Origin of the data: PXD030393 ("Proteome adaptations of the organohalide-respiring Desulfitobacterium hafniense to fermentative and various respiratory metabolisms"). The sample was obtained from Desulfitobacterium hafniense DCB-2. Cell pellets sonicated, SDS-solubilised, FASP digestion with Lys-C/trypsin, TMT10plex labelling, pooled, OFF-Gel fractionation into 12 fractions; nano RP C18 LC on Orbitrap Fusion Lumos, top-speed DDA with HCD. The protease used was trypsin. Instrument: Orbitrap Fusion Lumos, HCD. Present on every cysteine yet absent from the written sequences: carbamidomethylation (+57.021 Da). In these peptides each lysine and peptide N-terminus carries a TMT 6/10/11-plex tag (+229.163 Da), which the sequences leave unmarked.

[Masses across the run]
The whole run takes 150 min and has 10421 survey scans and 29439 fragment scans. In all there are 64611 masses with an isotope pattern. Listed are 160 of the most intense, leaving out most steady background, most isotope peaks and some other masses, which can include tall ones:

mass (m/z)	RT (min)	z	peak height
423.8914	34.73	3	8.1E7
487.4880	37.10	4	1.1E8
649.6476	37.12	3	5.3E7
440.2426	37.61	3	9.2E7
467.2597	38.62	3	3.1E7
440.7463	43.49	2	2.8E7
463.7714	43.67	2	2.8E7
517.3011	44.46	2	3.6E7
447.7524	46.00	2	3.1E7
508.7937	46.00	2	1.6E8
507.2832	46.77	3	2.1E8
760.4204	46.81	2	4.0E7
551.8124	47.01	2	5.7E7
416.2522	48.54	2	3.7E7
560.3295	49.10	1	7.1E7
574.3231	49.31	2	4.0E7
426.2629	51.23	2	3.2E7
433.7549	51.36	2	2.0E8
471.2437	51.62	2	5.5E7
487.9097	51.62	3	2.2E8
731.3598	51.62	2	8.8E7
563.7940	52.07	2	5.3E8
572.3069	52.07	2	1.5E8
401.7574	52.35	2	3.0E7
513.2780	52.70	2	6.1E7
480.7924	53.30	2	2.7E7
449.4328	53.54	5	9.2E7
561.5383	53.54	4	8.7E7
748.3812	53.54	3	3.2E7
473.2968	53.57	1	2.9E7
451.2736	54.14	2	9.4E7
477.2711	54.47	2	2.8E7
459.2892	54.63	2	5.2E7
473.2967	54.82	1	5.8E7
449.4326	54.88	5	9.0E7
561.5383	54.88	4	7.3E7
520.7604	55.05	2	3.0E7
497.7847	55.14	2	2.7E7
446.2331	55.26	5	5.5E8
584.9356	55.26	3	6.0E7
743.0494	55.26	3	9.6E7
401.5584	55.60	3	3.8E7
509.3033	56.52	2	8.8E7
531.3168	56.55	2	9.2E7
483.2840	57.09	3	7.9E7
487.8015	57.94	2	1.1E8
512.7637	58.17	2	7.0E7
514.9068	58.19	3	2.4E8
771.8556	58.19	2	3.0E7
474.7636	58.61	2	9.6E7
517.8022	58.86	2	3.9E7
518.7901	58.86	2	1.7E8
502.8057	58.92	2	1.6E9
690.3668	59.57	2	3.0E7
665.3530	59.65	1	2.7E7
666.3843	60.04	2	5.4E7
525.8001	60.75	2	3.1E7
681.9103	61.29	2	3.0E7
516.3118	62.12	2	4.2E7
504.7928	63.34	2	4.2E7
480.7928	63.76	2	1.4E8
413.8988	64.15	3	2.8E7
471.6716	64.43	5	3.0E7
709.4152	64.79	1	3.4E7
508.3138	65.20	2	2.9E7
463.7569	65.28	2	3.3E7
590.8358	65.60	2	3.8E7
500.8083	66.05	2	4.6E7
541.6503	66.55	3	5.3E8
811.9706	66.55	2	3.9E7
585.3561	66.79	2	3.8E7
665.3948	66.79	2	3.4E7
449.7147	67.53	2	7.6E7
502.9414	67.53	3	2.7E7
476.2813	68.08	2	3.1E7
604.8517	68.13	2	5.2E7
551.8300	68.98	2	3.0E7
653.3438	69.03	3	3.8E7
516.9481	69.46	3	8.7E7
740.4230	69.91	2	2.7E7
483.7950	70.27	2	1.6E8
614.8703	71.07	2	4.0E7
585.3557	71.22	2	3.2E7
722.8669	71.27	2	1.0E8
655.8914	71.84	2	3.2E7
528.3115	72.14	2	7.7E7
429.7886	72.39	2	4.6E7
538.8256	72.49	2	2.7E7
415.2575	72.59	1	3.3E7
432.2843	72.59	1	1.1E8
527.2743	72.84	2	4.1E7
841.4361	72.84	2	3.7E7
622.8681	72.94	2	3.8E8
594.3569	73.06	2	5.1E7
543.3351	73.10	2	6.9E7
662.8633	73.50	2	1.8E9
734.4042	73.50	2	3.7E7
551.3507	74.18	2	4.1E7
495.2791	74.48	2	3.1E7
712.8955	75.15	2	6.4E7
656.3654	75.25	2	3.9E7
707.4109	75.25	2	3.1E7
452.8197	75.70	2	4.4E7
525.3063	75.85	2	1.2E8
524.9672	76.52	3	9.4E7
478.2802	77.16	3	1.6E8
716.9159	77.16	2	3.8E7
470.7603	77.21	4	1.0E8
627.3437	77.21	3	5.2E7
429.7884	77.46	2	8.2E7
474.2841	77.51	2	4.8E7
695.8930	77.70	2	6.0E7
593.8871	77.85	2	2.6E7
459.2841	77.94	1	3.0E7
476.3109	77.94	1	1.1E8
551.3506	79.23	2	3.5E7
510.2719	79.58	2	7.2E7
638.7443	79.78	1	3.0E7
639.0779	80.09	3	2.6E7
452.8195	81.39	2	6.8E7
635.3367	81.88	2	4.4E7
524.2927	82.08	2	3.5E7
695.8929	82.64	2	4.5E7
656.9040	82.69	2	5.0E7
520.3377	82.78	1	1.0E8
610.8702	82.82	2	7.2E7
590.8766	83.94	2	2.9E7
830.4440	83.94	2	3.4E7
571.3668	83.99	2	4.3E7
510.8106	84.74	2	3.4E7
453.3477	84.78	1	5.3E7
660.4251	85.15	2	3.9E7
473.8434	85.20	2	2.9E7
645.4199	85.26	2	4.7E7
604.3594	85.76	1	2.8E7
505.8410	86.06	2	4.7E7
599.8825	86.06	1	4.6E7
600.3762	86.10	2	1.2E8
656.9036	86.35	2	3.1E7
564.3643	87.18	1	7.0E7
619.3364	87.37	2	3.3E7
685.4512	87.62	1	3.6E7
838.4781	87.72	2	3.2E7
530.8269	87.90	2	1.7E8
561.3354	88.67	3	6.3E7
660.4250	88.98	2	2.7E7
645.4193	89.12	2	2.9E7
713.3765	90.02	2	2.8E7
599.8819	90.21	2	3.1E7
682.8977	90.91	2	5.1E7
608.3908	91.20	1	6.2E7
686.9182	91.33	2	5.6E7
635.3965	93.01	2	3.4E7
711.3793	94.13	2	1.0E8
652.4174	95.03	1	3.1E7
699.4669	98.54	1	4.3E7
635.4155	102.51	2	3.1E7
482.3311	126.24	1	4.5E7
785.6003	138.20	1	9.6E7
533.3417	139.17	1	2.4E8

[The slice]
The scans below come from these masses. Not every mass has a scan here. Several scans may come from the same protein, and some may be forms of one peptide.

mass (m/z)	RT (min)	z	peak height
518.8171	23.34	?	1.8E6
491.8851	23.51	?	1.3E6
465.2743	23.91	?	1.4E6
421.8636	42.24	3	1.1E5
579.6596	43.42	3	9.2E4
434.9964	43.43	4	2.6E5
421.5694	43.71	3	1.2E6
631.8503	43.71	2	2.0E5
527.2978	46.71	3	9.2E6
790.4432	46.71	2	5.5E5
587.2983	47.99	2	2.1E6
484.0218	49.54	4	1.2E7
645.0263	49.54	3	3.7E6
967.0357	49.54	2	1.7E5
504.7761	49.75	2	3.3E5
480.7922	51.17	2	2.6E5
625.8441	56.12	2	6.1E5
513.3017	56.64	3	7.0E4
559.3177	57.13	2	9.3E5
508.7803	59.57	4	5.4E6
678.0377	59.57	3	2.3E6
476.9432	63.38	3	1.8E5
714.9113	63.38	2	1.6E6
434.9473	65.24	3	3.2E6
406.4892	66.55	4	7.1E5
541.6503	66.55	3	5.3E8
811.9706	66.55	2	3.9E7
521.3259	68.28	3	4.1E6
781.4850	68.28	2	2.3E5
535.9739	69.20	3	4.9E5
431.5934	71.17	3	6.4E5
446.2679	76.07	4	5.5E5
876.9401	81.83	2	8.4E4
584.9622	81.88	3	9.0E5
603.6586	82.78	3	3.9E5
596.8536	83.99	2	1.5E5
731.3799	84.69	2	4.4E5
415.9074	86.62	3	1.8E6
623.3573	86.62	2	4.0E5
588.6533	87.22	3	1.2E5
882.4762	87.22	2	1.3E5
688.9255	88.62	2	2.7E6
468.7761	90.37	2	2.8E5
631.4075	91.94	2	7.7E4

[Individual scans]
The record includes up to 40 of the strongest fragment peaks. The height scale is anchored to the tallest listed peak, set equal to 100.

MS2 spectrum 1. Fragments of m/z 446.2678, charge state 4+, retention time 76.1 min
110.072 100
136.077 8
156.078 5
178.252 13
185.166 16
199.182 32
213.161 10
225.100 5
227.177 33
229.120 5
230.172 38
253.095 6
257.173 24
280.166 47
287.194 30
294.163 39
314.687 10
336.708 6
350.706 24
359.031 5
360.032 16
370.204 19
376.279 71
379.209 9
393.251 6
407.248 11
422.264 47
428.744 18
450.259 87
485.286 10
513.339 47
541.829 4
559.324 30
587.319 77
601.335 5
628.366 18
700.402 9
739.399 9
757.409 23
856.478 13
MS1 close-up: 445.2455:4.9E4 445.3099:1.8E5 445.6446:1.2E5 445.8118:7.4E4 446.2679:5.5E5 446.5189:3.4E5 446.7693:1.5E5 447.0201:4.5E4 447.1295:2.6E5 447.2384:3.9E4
Suggested sequence: GYHIILVEDHK
Confidence: high, 99%
Protein: peptidylprolyl isomerase (Dhaf_0132, B8FZB8)
Peak annotations:
y1: 376.279
y2: 513.339
y2^2+: 257.173
y3: 628.366
y3^2+: 314.687
y4: 757.409
y4^2+: 379.209
y5: 856.478
y5^2+: 428.744
y6^2+: 485.286
y7^2+: 541.829
b1: 287.194
b2: 450.259
b3: 587.319
b3^2+: 294.163
b4: 700.402
b4^2+: 350.706
b5^2+: 407.248
y4-H2O: 739.399
y4-H2O^2+: 370.204
a2: 422.264
a3: 559.324
LV-CO internal: 185.166
II-CO internal: 199.182
LV internal: 213.161
DH-CO internal: 225.100
II internal: 227.177
VE internal: 229.120
DH internal: 253.095
immonium H: 110.072
immonium Y: 136.077
intact tag: 230.172

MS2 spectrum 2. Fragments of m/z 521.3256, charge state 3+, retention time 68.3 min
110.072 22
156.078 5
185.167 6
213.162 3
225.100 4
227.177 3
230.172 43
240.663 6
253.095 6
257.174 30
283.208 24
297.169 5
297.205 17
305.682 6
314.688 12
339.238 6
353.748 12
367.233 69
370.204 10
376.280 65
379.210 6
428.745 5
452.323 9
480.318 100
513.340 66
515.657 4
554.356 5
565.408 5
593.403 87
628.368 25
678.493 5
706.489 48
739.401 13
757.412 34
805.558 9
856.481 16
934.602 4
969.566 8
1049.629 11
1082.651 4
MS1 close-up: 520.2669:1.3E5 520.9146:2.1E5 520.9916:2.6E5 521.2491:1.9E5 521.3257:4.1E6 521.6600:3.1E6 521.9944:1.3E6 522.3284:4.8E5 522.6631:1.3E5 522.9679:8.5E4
Compared with scan 1, this peptide measures about 220.09 Da lighter. Shared peaks include scan 1's y2, y2^2+, y3, y3^2+, y4, y4^2+, y5 and y5^2+. Moved by the same mass, divided by the ion's charge: that scan's b3 to 367.233 (b1 here), b4 to 480.318 (b2 here), b4^2+ to 240.663 (b2^2+ here), b5^2+ to 297.205 (b3^2+ here).
Suggested sequence: HIILVEDHK
Confidence: high, 99%
Protein: peptidylprolyl isomerase (Dhaf_0132, B8FZB8)
Peak annotations:
y1: 376.280
y2: 513.340
y2^2+: 257.174
y3: 628.368
y3^2+: 314.688
y4: 757.412
y4^2+: 379.210
y5: 856.481
y5^2+: 428.745
y6: 969.566
y7: 1082.651
b1: 367.233
b2: 480.318
b2^2+: 240.663
b3: 593.403
b3^2+: 297.205
b4: 706.489
b4^2+: 353.748
b5: 805.558
b6: 934.602
b7: 1049.629
y3-H2O^2+: 305.682
y4-H2O: 739.401
y4-H2O^2+: 370.204
a1: 339.238
a2: 452.323
a3: 565.408
a4: 678.493
LV-CO internal: 185.167
LV internal: 213.162
DH-CO internal: 225.100
II internal: 227.177
DH internal: 253.095
immonium H: 110.072
intact tag: 230.172

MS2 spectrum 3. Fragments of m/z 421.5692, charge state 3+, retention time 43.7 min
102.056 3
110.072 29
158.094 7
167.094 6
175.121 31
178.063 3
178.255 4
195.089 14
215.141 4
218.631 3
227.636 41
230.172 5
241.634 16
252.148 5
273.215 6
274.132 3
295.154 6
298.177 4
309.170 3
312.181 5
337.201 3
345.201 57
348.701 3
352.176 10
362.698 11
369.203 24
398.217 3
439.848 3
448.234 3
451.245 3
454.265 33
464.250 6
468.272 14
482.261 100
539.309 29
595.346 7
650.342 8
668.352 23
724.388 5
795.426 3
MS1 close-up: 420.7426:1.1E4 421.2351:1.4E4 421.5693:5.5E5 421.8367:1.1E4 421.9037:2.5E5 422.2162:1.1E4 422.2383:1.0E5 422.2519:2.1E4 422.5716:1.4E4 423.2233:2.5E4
Suggested sequence: DHLEAVGHR
Confidence: high, 99%
Protein: Filamentation induced by cAMP protein Fic (Dhaf_0086, B8FY50)
Peak annotations:
y1: 175.121
y2: 312.181
y3: 369.203
y4: 468.272
y5: 539.309
y6: 668.352
b1: 345.201
b2: 482.261
b2^2+: 241.634
b3: 595.346
b3^2+: 298.177
b4: 724.388
b4^2+: 362.698
b5: 795.426
b5^2+: 398.217
y1-NH3: 158.094
y2-NH3: 295.154
y3-NH3: 352.176
y4-NH3: 451.245
y6-H2O: 650.342
b2-H2O: 464.250
a2: 454.265
GH-CO internal: 167.094
GH internal: 195.089
immonium E: 102.056
immonium H: 110.072
intact tag: 230.172

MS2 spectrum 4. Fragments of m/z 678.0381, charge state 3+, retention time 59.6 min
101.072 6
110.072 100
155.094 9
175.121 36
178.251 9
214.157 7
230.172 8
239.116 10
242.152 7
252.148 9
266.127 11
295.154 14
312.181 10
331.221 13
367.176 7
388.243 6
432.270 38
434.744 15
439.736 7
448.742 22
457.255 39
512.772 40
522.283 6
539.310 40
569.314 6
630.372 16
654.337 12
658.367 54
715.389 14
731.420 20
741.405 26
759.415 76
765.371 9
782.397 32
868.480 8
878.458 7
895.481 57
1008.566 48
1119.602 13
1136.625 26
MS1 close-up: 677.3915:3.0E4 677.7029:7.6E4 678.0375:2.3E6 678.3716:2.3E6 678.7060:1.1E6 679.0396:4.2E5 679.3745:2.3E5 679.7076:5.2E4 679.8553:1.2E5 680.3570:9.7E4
Suggested sequence: TTPETHQIIQDNIHR
Confidence: high, 99%
Protein: tRNA uridine 5-carboxymethylaminomethyl modification enzyme MnmG (mnmG, B8G0L2)
Peak annotations:
y1: 175.121
y2: 312.181
y4: 539.310
y5: 654.337
y6: 782.397
y7: 895.481
y8: 1008.566
y9: 1136.625
b1: 331.221
b2: 432.270
b4: 658.367
b5: 759.415
b6^2+: 448.742
b7^2+: 512.772
b8^2+: 569.314
y2-NH3: 295.154
y4-NH3: 522.283
y6-NH3: 765.371
b5-H2O: 741.405
b6-H2O: 878.458
b6-H2O^2+: 439.736
b8-H2O: 1119.602
a4: 630.372
a5: 731.420
QI-CO internal: 214.157
TH internal: 239.116
QI internal: 242.152
HQ internal: 266.127
THQ internal: 367.176
immonium Q: 101.072
immonium H: 110.072
intact tag: 230.172

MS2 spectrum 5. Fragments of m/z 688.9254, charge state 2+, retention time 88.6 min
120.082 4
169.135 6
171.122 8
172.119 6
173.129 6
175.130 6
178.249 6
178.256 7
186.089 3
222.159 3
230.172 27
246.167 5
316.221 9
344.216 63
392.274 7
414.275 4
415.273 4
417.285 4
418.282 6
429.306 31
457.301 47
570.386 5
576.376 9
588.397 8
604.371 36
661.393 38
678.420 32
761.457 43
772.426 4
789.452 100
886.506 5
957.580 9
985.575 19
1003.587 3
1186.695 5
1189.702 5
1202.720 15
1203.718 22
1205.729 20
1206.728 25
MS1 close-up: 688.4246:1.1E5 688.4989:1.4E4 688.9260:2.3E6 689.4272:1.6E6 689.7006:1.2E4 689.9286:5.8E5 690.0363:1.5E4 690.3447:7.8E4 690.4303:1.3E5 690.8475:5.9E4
Suggested sequence: NIFGQP(+15.99)VK
Confidence: low, 50%
Protein: Pyruvate:ferredoxin oxidoreductase (Dhaf_0054, B8FY18), if the peptide is right
Peak annotations:
y3: 588.397
b1: 344.216
b2: 457.301
b3: 604.371
b4: 661.393
b5: 789.452
y3-H2O: 570.386
b5-NH3: 772.426
a1: 316.221
a2: 429.306
a3: 576.376
a5: 761.457
GQ internal: 186.089
immonium F: 120.082
intact tag: 230.172

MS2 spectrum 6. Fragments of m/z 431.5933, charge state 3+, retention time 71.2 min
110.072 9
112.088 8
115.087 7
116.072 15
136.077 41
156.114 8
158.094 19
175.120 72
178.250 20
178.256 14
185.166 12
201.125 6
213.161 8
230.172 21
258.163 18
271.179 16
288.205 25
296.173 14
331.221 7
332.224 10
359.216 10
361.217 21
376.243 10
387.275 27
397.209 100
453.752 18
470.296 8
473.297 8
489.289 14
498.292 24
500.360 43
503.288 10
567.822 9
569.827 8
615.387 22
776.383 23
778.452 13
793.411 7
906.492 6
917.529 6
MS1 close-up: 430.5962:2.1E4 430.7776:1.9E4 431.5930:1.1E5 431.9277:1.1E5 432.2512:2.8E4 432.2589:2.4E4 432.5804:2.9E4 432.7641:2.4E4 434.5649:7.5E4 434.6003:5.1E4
Suggested sequence: ERYDLVLR
Confidence: high, 99%
Protein: DNA binding domain protein, excisionase family (Dhaf_4561, B8FWR4)
Peak annotations:
y1: 175.120
y2: 288.205
y3: 387.275
y4: 500.360
y5: 615.387
y6: 778.452
b1: 359.216
b2^2+: 258.163
b4: 793.411
b4^2+: 397.209
b5: 906.492
b5^2+: 453.752
b6^2+: 503.288
y1-NH3: 158.094
y2-NH3: 271.179
y7-NH3: 917.529
b2-NH3: 498.292
b4-NH3: 776.383
a1: 331.221
LV-CO internal: 185.166
LV internal: 213.161
immonium R-NH3: 112.088
immonium Y: 136.077
intact tag: 230.172

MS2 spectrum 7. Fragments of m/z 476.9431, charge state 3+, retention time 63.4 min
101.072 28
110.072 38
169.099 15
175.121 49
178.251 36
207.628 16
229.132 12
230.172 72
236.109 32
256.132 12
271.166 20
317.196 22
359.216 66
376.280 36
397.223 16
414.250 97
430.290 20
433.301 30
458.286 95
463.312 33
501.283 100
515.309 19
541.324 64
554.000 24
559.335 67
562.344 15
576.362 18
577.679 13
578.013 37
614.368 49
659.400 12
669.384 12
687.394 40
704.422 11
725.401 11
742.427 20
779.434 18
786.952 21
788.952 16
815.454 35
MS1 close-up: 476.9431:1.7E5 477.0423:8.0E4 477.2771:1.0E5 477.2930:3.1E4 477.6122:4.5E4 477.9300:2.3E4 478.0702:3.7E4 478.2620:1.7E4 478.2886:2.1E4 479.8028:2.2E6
Suggested sequence: EVTQQLSPAAR
Confidence: high, 99%
Protein: Alanine racemase (Dhaf_4842, B8FZ85)
Peak annotations:
y1: 175.121
y3: 317.196
y4: 414.250
y4^2+: 207.628
y5: 501.283
y6: 614.368
y7: 742.427
b1: 359.216
b2: 458.286
b3: 559.335
b4: 687.394
b5: 815.454
y2-NH3: 229.132
y4-NH3: 397.223
y7-NH3: 725.401
b3-H2O: 541.324
b4-H2O: 669.384
a2: 430.290
a4: 659.400
PA internal: 169.099
SPA internal: 256.132
immonium Q: 101.072
intact tag: 230.172

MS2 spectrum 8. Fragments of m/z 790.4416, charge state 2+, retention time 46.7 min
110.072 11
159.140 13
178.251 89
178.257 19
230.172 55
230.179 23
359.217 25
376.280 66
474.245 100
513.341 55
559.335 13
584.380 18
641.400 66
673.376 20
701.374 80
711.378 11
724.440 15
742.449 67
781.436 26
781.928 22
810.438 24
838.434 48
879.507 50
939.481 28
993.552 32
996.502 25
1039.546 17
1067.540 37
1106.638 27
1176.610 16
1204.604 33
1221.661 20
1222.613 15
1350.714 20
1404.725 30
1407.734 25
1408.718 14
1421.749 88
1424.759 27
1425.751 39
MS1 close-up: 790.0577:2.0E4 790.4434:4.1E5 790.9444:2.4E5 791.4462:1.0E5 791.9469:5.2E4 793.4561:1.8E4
Suggested sequence: EDLNHTGAHK
Confidence: high, 99%
Protein: Tryptophan synthase beta chain (trpB, B8FVH6)
Peak annotations:
y1: 376.280
y2: 513.341
y3: 584.380
y4: 641.400
y5: 742.449
y6: 879.507
y7: 993.552
y8: 1106.638
y9: 1221.661
b1: 359.217
b2: 474.245
b4: 701.374
b5: 838.434
b6: 939.481
b7: 996.502
b8: 1067.540
b9: 1204.604
y5-H2O: 724.440
a3: 559.335
a4: 673.376
a5: 810.438
a8: 1039.546
a9: 1176.610
parent-H2O^2+: 781.436
parent-NH3^2+: 781.928
immonium H: 110.072
intact tag: 230.172

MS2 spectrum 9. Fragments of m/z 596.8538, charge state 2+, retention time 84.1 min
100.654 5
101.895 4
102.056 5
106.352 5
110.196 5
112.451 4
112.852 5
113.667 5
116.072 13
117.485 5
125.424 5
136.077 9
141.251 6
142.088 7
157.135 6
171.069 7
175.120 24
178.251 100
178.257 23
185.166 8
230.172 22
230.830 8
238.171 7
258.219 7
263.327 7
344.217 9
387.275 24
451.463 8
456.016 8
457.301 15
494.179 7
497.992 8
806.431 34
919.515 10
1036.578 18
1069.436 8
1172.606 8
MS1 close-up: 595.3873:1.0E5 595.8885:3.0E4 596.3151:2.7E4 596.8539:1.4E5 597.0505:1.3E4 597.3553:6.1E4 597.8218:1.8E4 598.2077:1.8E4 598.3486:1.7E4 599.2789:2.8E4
Suggested sequence: GGIYADLVR
Confidence: fairly high, 95%
Protein: ABC transporter related (Dhaf_0340, B8G1N4)
Peak annotations:
y1: 175.120
y3: 387.275
b2: 344.217
b3: 457.301
b6: 806.431
b7: 919.515
immonium Y: 136.077
intact tag: 230.172

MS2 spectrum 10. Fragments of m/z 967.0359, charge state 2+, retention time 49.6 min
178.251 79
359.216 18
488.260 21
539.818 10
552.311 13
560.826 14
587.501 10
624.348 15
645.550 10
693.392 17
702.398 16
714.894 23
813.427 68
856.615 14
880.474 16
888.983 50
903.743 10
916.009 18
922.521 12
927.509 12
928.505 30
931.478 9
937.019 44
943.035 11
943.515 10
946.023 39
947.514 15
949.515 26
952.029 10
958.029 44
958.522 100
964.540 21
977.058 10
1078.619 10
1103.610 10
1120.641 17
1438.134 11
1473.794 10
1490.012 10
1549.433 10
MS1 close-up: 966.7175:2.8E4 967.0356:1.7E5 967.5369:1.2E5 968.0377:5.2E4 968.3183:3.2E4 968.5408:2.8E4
Suggested sequence: EEPIDRPSRPSPAPR
Confidence: fairly high, 90%
Protein: Uncharacterized protein (Dhaf_2898, B8FYJ8)
Peak annotations:
y6: 624.348
y9: 964.540
y10: 1120.641
y10^2+: 560.826
b1: 359.216
b2: 488.260
b5: 813.427
y9-NH3: 947.514
y10-NH3: 1103.610
y10-NH3^2+: 552.311
y13-NH3^2+: 714.894
parent-H2O^2+: 958.029
parent-NH3^2+: 958.522

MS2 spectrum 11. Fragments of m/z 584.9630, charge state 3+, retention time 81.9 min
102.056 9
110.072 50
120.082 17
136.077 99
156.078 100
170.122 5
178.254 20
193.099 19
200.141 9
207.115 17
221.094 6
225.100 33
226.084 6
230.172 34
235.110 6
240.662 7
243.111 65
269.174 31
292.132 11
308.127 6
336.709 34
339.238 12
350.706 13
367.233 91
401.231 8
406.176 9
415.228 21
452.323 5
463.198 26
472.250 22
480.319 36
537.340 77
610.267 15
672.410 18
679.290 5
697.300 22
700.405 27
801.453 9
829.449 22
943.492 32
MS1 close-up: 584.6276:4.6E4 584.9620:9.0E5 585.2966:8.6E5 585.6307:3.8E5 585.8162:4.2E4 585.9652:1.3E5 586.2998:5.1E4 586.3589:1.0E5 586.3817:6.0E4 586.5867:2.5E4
Suggested sequence: HLGYENISFGYSH
Confidence: high, 99%
Protein: Methyltransferase FkbM family (Dhaf_4179, B8FTU5)
Peak annotations:
y1: 156.078
y2: 243.111
y3: 406.176
y4: 463.198
y5: 610.267
y6: 697.300
b1: 367.233
b2: 480.319
b2^2+: 240.662
b3: 537.340
b3^2+: 269.174
b4: 700.405
b4^2+: 350.706
b5: 829.449
b5^2+: 415.228
b6: 943.492
b6^2+: 472.250
y2-H2O: 225.100
y6-H2O: 679.290
a1: 339.238
a2: 452.323
a4: 672.410
a5: 801.453
GY-CO internal: 193.099
SF-CO internal: 207.115
GY internal: 221.094
SF internal: 235.110
SFG internal: 292.132
GYS internal: 308.127
immonium E: 102.056
immonium H: 110.072
immonium F: 120.082
immonium Y: 136.077
intact tag: 230.172

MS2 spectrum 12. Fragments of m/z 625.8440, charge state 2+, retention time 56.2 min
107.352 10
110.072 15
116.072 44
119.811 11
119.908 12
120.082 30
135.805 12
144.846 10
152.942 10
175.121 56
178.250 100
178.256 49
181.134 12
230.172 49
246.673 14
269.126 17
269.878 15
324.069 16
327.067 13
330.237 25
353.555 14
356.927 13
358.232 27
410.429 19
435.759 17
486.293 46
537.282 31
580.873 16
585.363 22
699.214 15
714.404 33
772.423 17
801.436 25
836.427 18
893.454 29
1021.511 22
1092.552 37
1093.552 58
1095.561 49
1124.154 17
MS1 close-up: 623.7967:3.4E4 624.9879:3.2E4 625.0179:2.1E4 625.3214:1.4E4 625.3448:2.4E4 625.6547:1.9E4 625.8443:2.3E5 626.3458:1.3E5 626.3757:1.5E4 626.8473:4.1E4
Suggested sequence: QQVESFQR
Confidence: high, 98%
Protein: Alanine racemase (Dhaf_4842, B8FZ85)
Peak annotations:
y1: 175.121
y4: 537.282
y7: 893.454
b1: 358.232
b2: 486.293
b3: 585.363
b4: 714.404
b5: 801.436
a1: 330.237
immonium F: 120.082
intact tag: 230.172

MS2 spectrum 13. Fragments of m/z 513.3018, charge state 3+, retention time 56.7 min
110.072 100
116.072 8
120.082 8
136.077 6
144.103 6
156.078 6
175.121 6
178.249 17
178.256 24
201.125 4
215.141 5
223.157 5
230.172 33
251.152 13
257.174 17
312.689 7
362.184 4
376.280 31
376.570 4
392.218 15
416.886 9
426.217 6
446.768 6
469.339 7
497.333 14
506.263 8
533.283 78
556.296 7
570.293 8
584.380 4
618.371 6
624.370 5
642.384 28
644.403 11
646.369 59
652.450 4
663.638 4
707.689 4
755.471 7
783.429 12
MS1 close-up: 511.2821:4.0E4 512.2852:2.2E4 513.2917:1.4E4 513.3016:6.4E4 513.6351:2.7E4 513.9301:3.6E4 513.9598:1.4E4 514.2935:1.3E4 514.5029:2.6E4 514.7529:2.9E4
Suggested sequence: TSDIHIEHK
Confidence: high, 99%
Protein: Homocitrate synthase (Dhaf_1522, B8FP49)
Peak annotations:
y1: 376.280
y2^2+: 257.174
y3: 642.384
y4: 755.471
y5^2+: 446.768
b3: 533.283
b4: 646.369
b5: 783.429
b5^2+: 392.218
y3-H2O: 624.370
y3-H2O^2+: 312.689
a4: 618.371
IH-CO internal: 223.157
IH internal: 251.152
immonium H: 110.072
intact tag: 230.172

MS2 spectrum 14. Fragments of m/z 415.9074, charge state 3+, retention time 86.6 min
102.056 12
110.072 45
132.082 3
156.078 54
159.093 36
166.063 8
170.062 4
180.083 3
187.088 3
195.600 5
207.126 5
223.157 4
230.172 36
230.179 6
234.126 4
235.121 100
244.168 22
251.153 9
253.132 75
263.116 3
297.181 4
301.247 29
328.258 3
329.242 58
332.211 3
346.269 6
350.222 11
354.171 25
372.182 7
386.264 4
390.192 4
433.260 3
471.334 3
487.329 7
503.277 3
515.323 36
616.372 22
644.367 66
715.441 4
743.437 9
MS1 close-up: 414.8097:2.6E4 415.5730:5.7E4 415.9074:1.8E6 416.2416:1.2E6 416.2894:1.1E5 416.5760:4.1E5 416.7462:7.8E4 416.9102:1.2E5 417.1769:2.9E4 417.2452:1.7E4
Suggested sequence: VWEVLHPH
Confidence: high, 99%
Protein: Hydantoinase/oxoprolinase (Dhaf_2734, B8FWE8)
Peak annotations:
y1: 156.078
y2: 253.132
y3: 390.192
y3^2+: 195.600
y4: 503.277
b1: 329.242
b2: 515.323
b3: 644.367
b4: 743.437
y2-H2O: 235.121
y3-H2O: 372.182
a1: 301.247
a2: 487.329
a3: 616.372
a4: 715.441
LH-CO internal: 223.157
LH internal: 251.153
VLH internal: 350.222
immonium E: 102.056
immonium H: 110.072
immonium W: 159.093
intact tag: 230.172

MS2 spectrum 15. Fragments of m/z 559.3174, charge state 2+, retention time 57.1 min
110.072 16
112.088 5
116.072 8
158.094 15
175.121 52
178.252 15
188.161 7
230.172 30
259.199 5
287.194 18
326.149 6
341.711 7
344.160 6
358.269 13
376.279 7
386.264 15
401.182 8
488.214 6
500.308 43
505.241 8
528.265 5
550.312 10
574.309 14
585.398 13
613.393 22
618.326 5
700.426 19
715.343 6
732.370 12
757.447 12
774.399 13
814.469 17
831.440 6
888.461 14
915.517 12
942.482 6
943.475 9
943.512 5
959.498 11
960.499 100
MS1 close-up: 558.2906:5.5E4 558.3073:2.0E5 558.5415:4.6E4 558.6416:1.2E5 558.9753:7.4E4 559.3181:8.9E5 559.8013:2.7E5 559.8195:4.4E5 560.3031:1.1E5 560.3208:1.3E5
Suggested sequence: GVNLSGGER
Confidence: high, 99%
Protein: ABC transporter related (Dhaf_0340, B8G1N4)
Peak annotations:
y1: 175.121
y5: 505.241
y6: 618.326
y7: 732.370
y8: 831.440
b1: 287.194
b2: 386.264
b3: 500.308
b4: 613.393
b5: 700.426
b6: 757.447
b7: 814.469
b8: 943.512
y1-NH3: 158.094
y3-NH3: 344.160
y4-NH3: 401.182
y5-NH3: 488.214
y7-NH3: 715.343
a1: 259.199
a2: 358.269
a4: 585.398
a8: 915.517
parent-H2O^2+: 550.312
immonium R-NH3: 112.088
intact tag: 230.172

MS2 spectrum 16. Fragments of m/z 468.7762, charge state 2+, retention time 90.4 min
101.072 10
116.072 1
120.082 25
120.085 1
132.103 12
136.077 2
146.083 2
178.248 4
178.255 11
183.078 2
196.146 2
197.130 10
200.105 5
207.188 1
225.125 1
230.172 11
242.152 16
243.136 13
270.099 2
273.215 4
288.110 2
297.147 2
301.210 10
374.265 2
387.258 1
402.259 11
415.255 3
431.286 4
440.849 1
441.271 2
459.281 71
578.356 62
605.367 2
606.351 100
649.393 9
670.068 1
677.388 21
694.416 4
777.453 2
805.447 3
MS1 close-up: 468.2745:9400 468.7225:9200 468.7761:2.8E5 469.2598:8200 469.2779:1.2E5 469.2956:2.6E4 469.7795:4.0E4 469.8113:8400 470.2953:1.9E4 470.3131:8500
Suggested sequence: ATGFAQL
Confidence: high, 99%
Protein: Pyruvate:ferredoxin oxidoreductase (Dhaf_0054, B8FY18)
Peak annotations:
y1: 132.103
b1: 301.210
b2: 402.259
b3: 459.281
b4: 606.351
b5: 677.388
b6: 805.447
y2-H2O: 242.152
y2-NH3: 243.136
b3-H2O: 441.271
a1: 273.215
a2: 374.265
a3: 431.286
a4: 578.356
a5: 649.393
a6: 777.453
AQ internal: 200.105
immonium Q: 101.072
immonium F: 120.082
intact tag: 230.172

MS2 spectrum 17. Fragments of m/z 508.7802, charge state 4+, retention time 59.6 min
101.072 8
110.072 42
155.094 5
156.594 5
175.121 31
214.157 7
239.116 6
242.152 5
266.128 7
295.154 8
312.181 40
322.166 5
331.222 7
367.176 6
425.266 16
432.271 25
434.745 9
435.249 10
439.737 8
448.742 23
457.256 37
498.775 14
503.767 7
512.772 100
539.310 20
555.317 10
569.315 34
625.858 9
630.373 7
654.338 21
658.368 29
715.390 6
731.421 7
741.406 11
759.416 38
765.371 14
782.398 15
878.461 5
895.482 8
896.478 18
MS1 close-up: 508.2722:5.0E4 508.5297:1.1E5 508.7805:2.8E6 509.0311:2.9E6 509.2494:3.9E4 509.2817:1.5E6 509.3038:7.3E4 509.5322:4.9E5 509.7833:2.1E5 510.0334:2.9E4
The same neutral mass as scan 4, at another charge and at about the same time. Recurring here: scan 4's b7^2+, b8^2+, y1, y2, y4, y5, y6 and y7.
Suggested sequence: TTPETHQIIQDNIHR
Confidence: high, 99%
Protein: tRNA uridine 5-carboxymethylaminomethyl modification enzyme MnmG (mnmG, B8G0L2)
Peak annotations:
y1: 175.121
y2: 312.181
y2^2+: 156.594
y3: 425.266
y4: 539.310
y5: 654.338
y6: 782.398
y7: 895.482
b1: 331.222
b2: 432.271
b4: 658.368
b5: 759.416
b6: 896.478
b6^2+: 448.742
b7^2+: 512.772
b8^2+: 569.315
b9^2+: 625.858
y2-NH3: 295.154
y6-NH3: 765.371
b5-H2O: 741.406
b6-H2O: 878.461
b6-H2O^2+: 439.737
b7-H2O^2+: 503.767
a4: 630.373
a5: 731.421
QI-CO internal: 214.157
TH internal: 239.116
QI internal: 242.152
HQ internal: 266.128
THQ internal: 367.176
immonium Q: 101.072
immonium H: 110.072

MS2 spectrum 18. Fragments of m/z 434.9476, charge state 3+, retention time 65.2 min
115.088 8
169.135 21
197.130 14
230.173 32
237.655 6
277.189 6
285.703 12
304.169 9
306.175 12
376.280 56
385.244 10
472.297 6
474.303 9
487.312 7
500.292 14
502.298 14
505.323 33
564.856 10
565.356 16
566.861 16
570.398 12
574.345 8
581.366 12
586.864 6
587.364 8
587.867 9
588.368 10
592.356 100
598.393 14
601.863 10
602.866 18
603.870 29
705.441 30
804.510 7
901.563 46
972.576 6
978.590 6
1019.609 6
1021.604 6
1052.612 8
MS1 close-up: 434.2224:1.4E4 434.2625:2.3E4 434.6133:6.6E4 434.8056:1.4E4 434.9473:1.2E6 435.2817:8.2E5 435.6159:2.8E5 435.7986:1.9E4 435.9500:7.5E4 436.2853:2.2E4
Suggested sequence: RP(+15.99)VISEK
Confidence: low, 55%
Protein: Large ribosomal subunit protein uL23 (rplW, B8G1W8), if the peptide is right
Peak annotations:
y1: 376.280
y2: 505.323
y3: 592.356
y4: 705.441
y5: 804.510
b3: 598.393
y2-H2O: 487.312
y3-H2O: 574.345
b3-NH3: 581.366
a3: 570.398
intact tag: 230.173

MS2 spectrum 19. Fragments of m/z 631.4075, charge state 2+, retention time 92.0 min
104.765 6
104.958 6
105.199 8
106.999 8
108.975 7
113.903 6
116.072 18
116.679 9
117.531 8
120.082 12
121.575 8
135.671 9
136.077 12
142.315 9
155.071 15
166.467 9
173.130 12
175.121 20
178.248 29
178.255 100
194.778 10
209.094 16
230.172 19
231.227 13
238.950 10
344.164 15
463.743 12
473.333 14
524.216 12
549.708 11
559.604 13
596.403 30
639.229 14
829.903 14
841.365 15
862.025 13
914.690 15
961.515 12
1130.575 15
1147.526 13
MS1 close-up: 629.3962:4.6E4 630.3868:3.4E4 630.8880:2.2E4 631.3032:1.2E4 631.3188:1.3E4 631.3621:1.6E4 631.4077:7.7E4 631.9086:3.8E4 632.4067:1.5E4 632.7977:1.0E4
Suggested sequence: no peptide assigned

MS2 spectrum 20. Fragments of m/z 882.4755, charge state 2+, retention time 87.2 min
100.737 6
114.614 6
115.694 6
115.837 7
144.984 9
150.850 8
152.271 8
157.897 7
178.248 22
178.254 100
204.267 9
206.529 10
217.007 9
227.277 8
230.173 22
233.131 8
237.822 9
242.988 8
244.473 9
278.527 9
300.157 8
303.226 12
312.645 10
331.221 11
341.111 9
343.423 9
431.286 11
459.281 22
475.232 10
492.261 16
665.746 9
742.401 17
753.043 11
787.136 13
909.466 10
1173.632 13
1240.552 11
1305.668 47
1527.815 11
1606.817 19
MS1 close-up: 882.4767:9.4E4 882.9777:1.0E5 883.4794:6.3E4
Suggested sequence: TQPGEIFNGVPYGR
Confidence: fairly high, 90%
Protein: Putative restriction endonuclease domain-containing protein (Dhaf_1002, B8FYH5)
Peak annotations:
y4: 492.261
y8: 909.466
y12: 1305.668
b1: 331.221
b2: 459.281
b5: 742.401
b9: 1173.632
y4-NH3: 475.232
a1: 303.226
a2: 431.286
GEI internal: 300.157
intact tag: 230.173

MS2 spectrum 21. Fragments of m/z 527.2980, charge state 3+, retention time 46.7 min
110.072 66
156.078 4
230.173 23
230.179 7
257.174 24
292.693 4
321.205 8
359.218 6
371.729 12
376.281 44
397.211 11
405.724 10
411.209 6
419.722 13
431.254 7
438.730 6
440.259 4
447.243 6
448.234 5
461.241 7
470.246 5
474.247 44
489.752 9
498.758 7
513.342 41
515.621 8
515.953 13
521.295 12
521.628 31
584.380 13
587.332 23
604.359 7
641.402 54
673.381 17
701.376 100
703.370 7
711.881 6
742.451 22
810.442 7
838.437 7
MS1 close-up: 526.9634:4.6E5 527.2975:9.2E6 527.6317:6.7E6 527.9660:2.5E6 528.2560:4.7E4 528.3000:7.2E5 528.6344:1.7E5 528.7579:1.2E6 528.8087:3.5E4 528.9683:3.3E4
The same neutral mass as scan 8, in a different charge state and at about the same time. The peaks in common include that scan's b2, b4, b5, y1, y2, y3, y4 and y5.
Suggested sequence: EDLNHTGAHK
Confidence: high, 99%
Protein: Tryptophan synthase beta chain (trpB, B8FVH6)
Peak annotations:
y1: 376.281
y2: 513.342
y2^2+: 257.174
y3: 584.380
y3^2+: 292.693
y4: 641.402
y4^2+: 321.205
y5: 742.451
y5^2+: 371.729
y6^2+: 440.259
b1: 359.218
b2: 474.247
b3: 587.332
b4: 701.376
b5: 838.437
b5^2+: 419.722
b6^2+: 470.246
b7^2+: 498.758
y6-H2O^2+: 431.254
b5-NH3^2+: 411.209
b6-H2O^2+: 461.241
b7-H2O^2+: 489.752
a4: 673.381
a5: 810.442
parent-H2O^3+: 521.295
parent-NH3^3+: 521.628
immonium H: 110.072
intact tag: 230.173

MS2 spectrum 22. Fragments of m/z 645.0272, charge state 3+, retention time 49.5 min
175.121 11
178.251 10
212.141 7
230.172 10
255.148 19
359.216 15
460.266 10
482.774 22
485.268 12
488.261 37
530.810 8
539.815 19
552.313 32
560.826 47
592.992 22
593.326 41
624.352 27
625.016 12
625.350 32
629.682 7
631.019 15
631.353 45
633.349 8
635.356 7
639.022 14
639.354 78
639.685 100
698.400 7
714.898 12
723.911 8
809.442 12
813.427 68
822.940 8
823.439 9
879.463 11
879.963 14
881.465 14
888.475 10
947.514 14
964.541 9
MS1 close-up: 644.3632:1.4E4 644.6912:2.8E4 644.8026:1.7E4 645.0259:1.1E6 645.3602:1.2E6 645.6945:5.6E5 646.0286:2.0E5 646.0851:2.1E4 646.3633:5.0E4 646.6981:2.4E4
The same neutral mass as scan 10, at another charge and at about the same time. Recurring here: that scan's b1, b2, b5, y6, y9 and y10^2+.
Suggested sequence: EEPIDRPSRPSPAPR
Confidence: high, 99%
Protein: Uncharacterized protein (Dhaf_2898, B8FYJ8)
Peak annotations:
y1: 175.121
y6: 624.352
y9: 964.541
y9^2+: 482.774
y10^2+: 560.826
b1: 359.216
b2: 488.261
b4: 698.400
b5: 813.427
b6^2+: 485.268
y2-NH3: 255.148
y9-NH3: 947.514
y10-NH3^2+: 552.313
y13-NH3^2+: 714.898
b13-NH3^2+: 822.940
a2: 460.266
parent-H2O^3+: 639.022
parent-NH3^3+: 639.354
intact tag: 230.172
parent-NH3^3+ isotope: 639.685
b13-NH3^2+ isotope: 823.439

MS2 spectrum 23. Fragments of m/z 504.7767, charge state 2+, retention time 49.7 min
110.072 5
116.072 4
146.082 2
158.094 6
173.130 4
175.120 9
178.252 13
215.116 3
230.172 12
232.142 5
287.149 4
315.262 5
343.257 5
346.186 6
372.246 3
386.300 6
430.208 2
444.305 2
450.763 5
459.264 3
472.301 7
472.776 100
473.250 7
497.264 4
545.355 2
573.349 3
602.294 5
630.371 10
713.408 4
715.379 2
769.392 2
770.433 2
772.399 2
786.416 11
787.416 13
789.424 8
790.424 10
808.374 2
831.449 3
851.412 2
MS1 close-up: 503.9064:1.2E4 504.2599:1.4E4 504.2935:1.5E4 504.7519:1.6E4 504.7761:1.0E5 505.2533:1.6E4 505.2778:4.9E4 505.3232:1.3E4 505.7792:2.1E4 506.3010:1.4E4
Suggested sequence: LETGM(+15.99)GR
Confidence: fairly high, 90%
Protein: Alanine racemase (Dhaf_4842, B8FZ85)
Peak annotations:
y1: 175.120
y2: 232.142
b1: 343.257
b2: 472.301
b3: 573.349
b4: 630.371
y1-NH3: 158.094
y2-NH3: 215.116
y5-CH4SO: 473.250
y6-CH4SO: 602.294
b5-CH4SO: 713.408
b6-CH4SO: 770.433
a1: 315.262
a2: 444.305
a3: 545.355
parent-CH4SO^2+: 472.776
intact tag: 230.172

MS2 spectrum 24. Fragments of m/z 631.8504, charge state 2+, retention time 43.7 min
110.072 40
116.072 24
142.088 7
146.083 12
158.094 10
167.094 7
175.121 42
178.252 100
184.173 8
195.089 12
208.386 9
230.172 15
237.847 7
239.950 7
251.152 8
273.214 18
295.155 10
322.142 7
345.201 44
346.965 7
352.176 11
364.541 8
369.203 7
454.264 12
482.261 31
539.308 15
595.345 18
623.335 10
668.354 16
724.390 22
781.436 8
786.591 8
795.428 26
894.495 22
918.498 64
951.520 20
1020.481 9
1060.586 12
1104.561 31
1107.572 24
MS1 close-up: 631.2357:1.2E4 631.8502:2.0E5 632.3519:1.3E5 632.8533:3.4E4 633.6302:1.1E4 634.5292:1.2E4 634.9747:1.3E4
Same neutral mass as scan 3, at another charge and at about the same time. Shared peaks include scan 3's b2, b3, b4, b5, y1, y3, y5 and y6.
Suggested sequence: DHLEAVGHR
Confidence: high, 99%
Protein: Filamentation induced by cAMP protein Fic (Dhaf_0086, B8FY50)
Peak annotations:
y1: 175.121
y3: 369.203
y5: 539.308
y6: 668.354
y7: 781.436
y8: 918.498
b1: 345.201
b2: 482.261
b3: 595.345
b4: 724.390
b5: 795.428
b6: 894.495
b7: 951.520
y1-NH3: 158.094
y2-NH3: 295.155
y3-NH3: 352.176
a2: 454.264
parent-NH3^2+: 623.335
GH-CO internal: 167.094
GH internal: 195.089
HL internal: 251.152
immonium H: 110.072
intact tag: 230.172

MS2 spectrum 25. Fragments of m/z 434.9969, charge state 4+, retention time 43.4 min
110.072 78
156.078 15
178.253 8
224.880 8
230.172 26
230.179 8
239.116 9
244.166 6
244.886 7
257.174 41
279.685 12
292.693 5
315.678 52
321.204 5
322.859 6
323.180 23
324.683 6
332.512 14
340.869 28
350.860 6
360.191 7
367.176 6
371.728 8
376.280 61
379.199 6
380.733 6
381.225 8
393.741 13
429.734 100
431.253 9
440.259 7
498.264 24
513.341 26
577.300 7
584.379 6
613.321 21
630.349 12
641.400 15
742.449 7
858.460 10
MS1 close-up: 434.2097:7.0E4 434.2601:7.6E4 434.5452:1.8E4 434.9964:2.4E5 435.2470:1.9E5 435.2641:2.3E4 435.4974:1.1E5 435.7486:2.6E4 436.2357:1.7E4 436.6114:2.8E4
Compared with scan 21, the neutral mass is about 157.09 Da heavier. The peaks in common include that scan's y2^2+, y3, y3^2+, y4, y4^2+, y5, y5^2+ and y6^2+. Moved by the same mass, divided by the ion's charge: scan 21's b4 to 858.460 (b5 here), b5^2+ to 498.264 (b6^2+ here), b7^2+ to 577.300 (b8^2+ here).
Suggested sequence: REDLN(+0.98)HTGAHK
Confidence: fairly high, 95%
Protein: Tryptophan synthase beta chain (trpB, B8FVH6)
Peak annotations:
y1: 376.280
y2: 513.341
y2^2+: 257.174
y3: 584.379
y3^2+: 292.693
y4: 641.400
y4^2+: 321.204
y5: 742.449
y5^2+: 371.728
y6^2+: 440.259
b3: 630.349
b3^2+: 315.678
b5: 858.460
b5^2+: 429.734
b6^2+: 498.264
b6^3+: 332.512
b8^2+: 577.300
y6-H2O^2+: 431.253
b3-NH3: 613.321
HT internal: 239.116
HTGA internal: 367.176
immonium H: 110.072
intact tag: 230.172

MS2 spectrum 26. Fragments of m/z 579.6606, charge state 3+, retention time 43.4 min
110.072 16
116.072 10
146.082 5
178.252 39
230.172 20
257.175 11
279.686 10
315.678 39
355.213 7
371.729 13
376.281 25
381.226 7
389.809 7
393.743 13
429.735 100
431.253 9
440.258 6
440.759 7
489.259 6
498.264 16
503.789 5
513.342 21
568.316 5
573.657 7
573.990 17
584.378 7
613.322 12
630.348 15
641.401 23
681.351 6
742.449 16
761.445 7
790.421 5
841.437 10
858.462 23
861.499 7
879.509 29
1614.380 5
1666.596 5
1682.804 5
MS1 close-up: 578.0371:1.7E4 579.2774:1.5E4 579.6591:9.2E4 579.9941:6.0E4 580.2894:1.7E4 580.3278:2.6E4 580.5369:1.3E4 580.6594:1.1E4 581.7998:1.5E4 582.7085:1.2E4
The same neutral mass as scan 25, at another charge and at about the same time. Shared peaks include scan 25's y1, y2, y2^2+, y3, y4, y5, y5^2+ and y6^2+.
Suggested sequence: REDLN(+0.98)HTGAHK
Confidence: high, 98%
Protein: Tryptophan synthase beta chain (trpB, B8FVH6)
Peak annotations:
y1: 376.281
y2: 513.342
y2^2+: 257.175
y3: 584.378
y4: 641.401
y5: 742.449
y5^2+: 371.729
y6: 879.509
y6^2+: 440.258
b3: 630.348
b3^2+: 315.678
b5: 858.462
b5^2+: 429.735
b6^2+: 498.264
b10^2+: 681.351
y6-H2O: 861.499
y6-H2O^2+: 431.253
b3-NH3: 613.322
b5-NH3: 841.437
b6-H2O^2+: 489.259
parent-H2O^3+: 573.657
parent-NH3^3+: 573.990
immonium H: 110.072
intact tag: 230.172
y6^2+ isotope: 440.759

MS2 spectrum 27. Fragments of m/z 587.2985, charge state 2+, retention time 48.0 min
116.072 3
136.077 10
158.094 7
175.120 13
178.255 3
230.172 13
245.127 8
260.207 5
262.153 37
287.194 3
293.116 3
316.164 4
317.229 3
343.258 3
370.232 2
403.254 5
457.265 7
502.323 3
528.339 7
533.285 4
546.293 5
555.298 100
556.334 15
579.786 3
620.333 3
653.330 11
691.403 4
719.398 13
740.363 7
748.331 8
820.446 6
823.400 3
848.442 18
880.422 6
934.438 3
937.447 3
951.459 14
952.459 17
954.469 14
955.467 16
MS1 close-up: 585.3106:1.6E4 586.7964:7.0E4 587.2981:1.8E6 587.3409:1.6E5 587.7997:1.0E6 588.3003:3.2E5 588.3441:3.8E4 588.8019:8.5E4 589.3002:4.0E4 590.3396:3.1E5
Suggested sequence: GM(+15.99)SVYESR
Confidence: high, 99%
Protein: Electron-transferring-flavoprotein dehydrogenase (Dhaf_2774, B8FX79)
Peak annotations:
y1: 175.120
y2: 262.153
y5: 653.330
y6: 740.363
b1: 287.194
b4: 620.333
y1-NH3: 158.094
y2-NH3: 245.127
y7-CH4SO: 823.400
b2-CH4SO: 370.232
b3-CH4SO: 457.265
b4-CH4SO: 556.334
b5-CH4SO: 719.398
b6-CH4SO: 848.442
parent-CH4SO^2+: 555.298
immonium Y: 136.077
intact tag: 230.172

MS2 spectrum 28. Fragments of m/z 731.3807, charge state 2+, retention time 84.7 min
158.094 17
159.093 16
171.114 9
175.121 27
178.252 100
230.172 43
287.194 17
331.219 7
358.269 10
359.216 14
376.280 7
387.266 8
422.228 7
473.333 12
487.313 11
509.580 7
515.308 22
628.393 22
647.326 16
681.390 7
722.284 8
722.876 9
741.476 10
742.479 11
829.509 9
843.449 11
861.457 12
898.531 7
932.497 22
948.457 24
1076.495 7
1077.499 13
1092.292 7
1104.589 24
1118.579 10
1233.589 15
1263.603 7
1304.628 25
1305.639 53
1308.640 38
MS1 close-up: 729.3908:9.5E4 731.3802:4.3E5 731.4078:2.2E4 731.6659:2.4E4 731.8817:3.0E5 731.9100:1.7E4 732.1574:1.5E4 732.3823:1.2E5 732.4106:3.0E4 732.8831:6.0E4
Suggested sequence: not identified

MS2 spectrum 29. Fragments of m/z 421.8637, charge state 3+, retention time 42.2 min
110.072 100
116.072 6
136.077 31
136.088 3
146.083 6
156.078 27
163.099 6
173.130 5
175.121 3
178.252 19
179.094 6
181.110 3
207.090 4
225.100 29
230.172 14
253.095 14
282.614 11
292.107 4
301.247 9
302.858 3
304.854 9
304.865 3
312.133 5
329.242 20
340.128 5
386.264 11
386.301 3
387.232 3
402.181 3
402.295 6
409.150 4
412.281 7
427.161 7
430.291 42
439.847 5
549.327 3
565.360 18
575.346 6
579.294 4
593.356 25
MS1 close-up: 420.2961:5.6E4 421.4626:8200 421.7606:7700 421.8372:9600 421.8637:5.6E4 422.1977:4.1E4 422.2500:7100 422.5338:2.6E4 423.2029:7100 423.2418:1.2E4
Suggested sequence: none found

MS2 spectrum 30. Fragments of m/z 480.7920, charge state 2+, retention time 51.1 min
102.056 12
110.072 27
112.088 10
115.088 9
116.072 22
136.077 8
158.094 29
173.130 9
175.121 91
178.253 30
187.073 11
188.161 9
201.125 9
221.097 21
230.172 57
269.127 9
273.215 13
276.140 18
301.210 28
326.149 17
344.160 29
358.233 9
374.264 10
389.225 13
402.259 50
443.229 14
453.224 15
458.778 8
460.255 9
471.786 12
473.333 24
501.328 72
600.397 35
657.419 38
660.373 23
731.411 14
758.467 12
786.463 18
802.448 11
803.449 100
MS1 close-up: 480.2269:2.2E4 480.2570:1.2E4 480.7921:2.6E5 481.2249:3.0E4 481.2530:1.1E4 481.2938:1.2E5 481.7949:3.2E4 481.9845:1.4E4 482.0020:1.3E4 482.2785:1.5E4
Suggested sequence: ATVVGER
Confidence: high, 98%
Protein: ABC transporter related (Dhaf_0340, B8G1N4)
Peak annotations:
y1: 175.121
y4: 460.255
y6: 660.373
b1: 301.210
b2: 402.259
b3: 501.328
b4: 600.397
b5: 657.419
b6: 786.463
y1-NH3: 158.094
y3-NH3: 344.160
y4-NH3: 443.229
a1: 273.215
a2: 374.264
a3: 473.333
a6: 758.467
parent-H2O^2+: 471.786
TV-CO internal: 173.130
GE internal: 187.073
TV internal: 201.125
immonium E: 102.056
immonium R-NH3: 112.088
intact tag: 230.172

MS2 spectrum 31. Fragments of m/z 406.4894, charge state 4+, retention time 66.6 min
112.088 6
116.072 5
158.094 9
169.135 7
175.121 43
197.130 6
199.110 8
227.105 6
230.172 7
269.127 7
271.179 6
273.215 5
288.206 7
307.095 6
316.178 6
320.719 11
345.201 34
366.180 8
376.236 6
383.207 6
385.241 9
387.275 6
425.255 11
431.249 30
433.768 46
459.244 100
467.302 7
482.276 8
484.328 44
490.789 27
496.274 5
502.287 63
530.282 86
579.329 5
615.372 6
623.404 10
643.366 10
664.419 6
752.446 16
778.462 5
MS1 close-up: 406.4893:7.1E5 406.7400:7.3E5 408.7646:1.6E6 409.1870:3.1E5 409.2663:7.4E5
Suggested sequence: DNALNPERPVLR
Confidence: high, 99%
Protein: Pyruvate:ferredoxin oxidoreductase (Dhaf_0054, B8FY18)
Peak annotations:
y1: 175.121
y2: 288.206
y3: 387.275
y4: 484.328
y5^2+: 320.719
y6^2+: 385.241
y7^2+: 433.768
y8^2+: 490.789
b1: 345.201
b2: 459.244
b3: 530.282
b4: 643.366
y1-NH3: 158.094
y2-NH3: 271.179
y4-NH3: 467.302
y5-NH3: 623.404
y6-NH3: 752.446
y6-H2O^2+: 376.236
y7-NH3^2+: 425.255
y8-NH3^2+: 482.276
a2: 431.249
a3: 502.287
a4: 615.372
PV-CO internal: 169.135
PV internal: 197.130
PE-CO internal: 199.110
PE internal: 227.105
PER internal: 383.207
PERPV internal: 579.329
immonium R-NH3: 112.088
intact tag: 230.172

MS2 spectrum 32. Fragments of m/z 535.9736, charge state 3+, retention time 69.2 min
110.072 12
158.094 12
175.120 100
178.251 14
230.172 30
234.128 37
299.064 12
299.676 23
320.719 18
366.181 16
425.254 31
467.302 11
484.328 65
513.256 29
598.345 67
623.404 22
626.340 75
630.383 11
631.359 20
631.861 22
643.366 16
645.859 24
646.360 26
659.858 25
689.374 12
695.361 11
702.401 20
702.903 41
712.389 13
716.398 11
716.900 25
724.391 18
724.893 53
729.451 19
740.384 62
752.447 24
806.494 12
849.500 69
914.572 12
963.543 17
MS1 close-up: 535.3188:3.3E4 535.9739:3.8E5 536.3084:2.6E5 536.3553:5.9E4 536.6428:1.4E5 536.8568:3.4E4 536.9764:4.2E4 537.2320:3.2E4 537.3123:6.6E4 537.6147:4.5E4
Against scan 31, this peptide measures about 17.03 Da lighter. The peaks in common include that scan's y1, y4 and y5^2+. Shifted by that mass: scan 31's b3 to 513.256, b4 to 626.340.
Suggested sequence: DN(-17.03)ALNPERPVLR
Confidence: medium, 75%
Protein: Pyruvate:ferredoxin oxidoreductase (Dhaf_0054, B8FY18), if the peptide is right
Peak annotations:
y1: 175.120
y4: 484.328
y5^2+: 320.719
y11^2+: 631.359
b3: 513.256
b4: 626.340
b5: 740.384
b10^2+: 659.858
b11^2+: 716.398
y1-NH3: 158.094
y4-NH3: 467.302
y5-NH3: 623.404
y6-NH3: 752.447
y7-NH3: 849.500
y7-NH3^2+: 425.254
y8-NH3: 963.543
a4: 598.345
a5: 712.389
intact tag: 230.172
y11^2+ isotope: 631.861

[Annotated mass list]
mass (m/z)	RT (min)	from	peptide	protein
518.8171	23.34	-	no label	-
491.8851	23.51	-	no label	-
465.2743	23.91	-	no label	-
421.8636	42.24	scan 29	no label	-
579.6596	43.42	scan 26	REDLN(+0.98)HTGAHK	trpB
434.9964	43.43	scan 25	REDLN(+0.98)HTGAHK	trpB
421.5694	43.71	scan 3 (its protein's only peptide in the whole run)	DHLEAVGHR	Filamentation induced by cAMP protein Fic (B8FY50) (rests on one peptide)
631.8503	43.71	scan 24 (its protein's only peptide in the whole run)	DHLEAVGHR	Filamentation induced by cAMP protein Fic (B8FY50) (rests on one peptide)
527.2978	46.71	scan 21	EDLNHTGAHK	trpB
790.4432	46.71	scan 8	EDLNHTGAHK	trpB
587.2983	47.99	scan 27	GM(+15.99)SVYESR	Electron-transferring-flavoprotein dehydrogenase (B8FX79)
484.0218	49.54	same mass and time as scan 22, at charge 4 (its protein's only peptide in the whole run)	EEPIDRPSRPSPAPR	Uncharacterized protein (B8FYJ8) (rests on one peptide)
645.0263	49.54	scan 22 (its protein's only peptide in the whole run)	EEPIDRPSRPSPAPR	Uncharacterized protein (B8FYJ8) (rests on one peptide)
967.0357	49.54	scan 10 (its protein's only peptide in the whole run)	EEPIDRPSRPSPAPR	Uncharacterized protein (B8FYJ8) (rests on one peptide)
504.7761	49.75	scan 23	LETGM(+15.99)GR	Alanine racemase (B8FZ85)
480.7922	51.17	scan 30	ATVVGER	ABC transporter related (B8G1N4)
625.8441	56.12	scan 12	QQVESFQR	Alanine racemase (B8FZ85)
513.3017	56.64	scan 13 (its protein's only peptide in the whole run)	TSDIHIEHK	Homocitrate synthase (B8FP49) (rests on one peptide)
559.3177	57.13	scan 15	GVNLSGGER	ABC transporter related (B8G1N4)
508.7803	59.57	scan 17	TTPETHQIIQDNIHR	mnmG
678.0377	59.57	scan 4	TTPETHQIIQDNIHR	mnmG
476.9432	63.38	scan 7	EVTQQLSPAAR	Alanine racemase (B8FZ85)
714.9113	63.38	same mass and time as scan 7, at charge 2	EVTQQLSPAAR	Alanine racemase (B8FZ85)
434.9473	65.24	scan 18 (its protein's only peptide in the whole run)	RP(+15.99)VISEK (uncertain)	rplW, if the peptide is right (rests on one peptide)
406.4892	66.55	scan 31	DNALNPERPVLR	Pyruvate:ferredoxin oxidoreductase (B8FY18)
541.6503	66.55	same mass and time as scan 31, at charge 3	DNALNPERPVLR	Pyruvate:ferredoxin oxidoreductase (B8FY18)
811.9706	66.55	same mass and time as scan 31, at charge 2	DNALNPERPVLR	Pyruvate:ferredoxin oxidoreductase (B8FY18)
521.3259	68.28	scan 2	HIILVEDHK	peptidylprolyl isomerase (B8FZB8)
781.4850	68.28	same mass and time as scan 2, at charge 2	HIILVEDHK	peptidylprolyl isomerase (B8FZB8)
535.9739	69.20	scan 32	DN(-17.03)ALNPERPVLR (uncertain)	Pyruvate:ferredoxin oxidoreductase (B8FY18), if the peptide is right
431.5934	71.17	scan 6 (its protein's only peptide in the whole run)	ERYDLVLR	DNA binding domain protein, excisionase family (B8FWR4) (rests on one peptide)
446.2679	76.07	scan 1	GYHIILVEDHK	peptidylprolyl isomerase (B8FZB8)
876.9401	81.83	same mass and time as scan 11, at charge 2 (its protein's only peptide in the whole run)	HLGYENISFGYSH	Methyltransferase FkbM family (B8FTU5) (rests on one peptide)
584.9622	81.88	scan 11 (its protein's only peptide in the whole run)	HLGYENISFGYSH	Methyltransferase FkbM family (B8FTU5) (rests on one peptide)
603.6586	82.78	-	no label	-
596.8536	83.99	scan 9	GGIYADLVR	ABC transporter related (B8G1N4)
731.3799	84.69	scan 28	no label	-
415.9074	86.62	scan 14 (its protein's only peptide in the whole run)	VWEVLHPH	Hydantoinase/oxoprolinase (B8FWE8) (rests on one peptide)
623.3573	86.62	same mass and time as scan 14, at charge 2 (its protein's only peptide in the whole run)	VWEVLHPH	Hydantoinase/oxoprolinase (B8FWE8) (rests on one peptide)
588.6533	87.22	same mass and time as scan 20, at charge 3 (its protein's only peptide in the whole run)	TQPGEIFNGVPYGR	Putative restriction endonuclease domain-containing protein (B8FYH5) (rests on one peptide)
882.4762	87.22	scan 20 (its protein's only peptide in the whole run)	TQPGEIFNGVPYGR	Putative restriction endonuclease domain-containing protein (B8FYH5) (rests on one peptide)
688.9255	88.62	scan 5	NIFGQP(+15.99)VK (only a guess)	Pyruvate:ferredoxin oxidoreductase (B8FY18), if the peptide is right
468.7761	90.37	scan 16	ATGFAQL	Pyruvate:ferredoxin oxidoreductase (B8FY18)
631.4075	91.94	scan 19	no label	-

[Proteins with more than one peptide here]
- Scans 1 and 2: 2 peptides of peptidylprolyl isomerase (Dhaf_0132, B8FZB8). These scans cover residues 253-263 of its 315 residues.
- Scans 7, 12 and 23: 3 peptides of Alanine racemase (Dhaf_4842, B8FZ85). These scans cover residues 19-29, 127-133 and 176-183 of its 394 residues.
- Scans 8, 21, 25 and 26: 2 peptides of Tryptophan synthase beta chain (trpB, B8FVH6). These scans cover residues 84-94 of its 399 residues.
- Scans 9, 15 and 30: 3 peptides of ABC transporter related (Dhaf_0340, B8G1N4). These scans cover residues 465-480 and 563-571 of its 580 residues.
- Scans 16 and 31: 2 peptides of Pyruvate:ferredoxin oxidoreductase (Dhaf_0054, B8FY18). These scans cover residues 134-140 and 204-215 of its 1176 residues. Scans 5 and 32 may belong here too.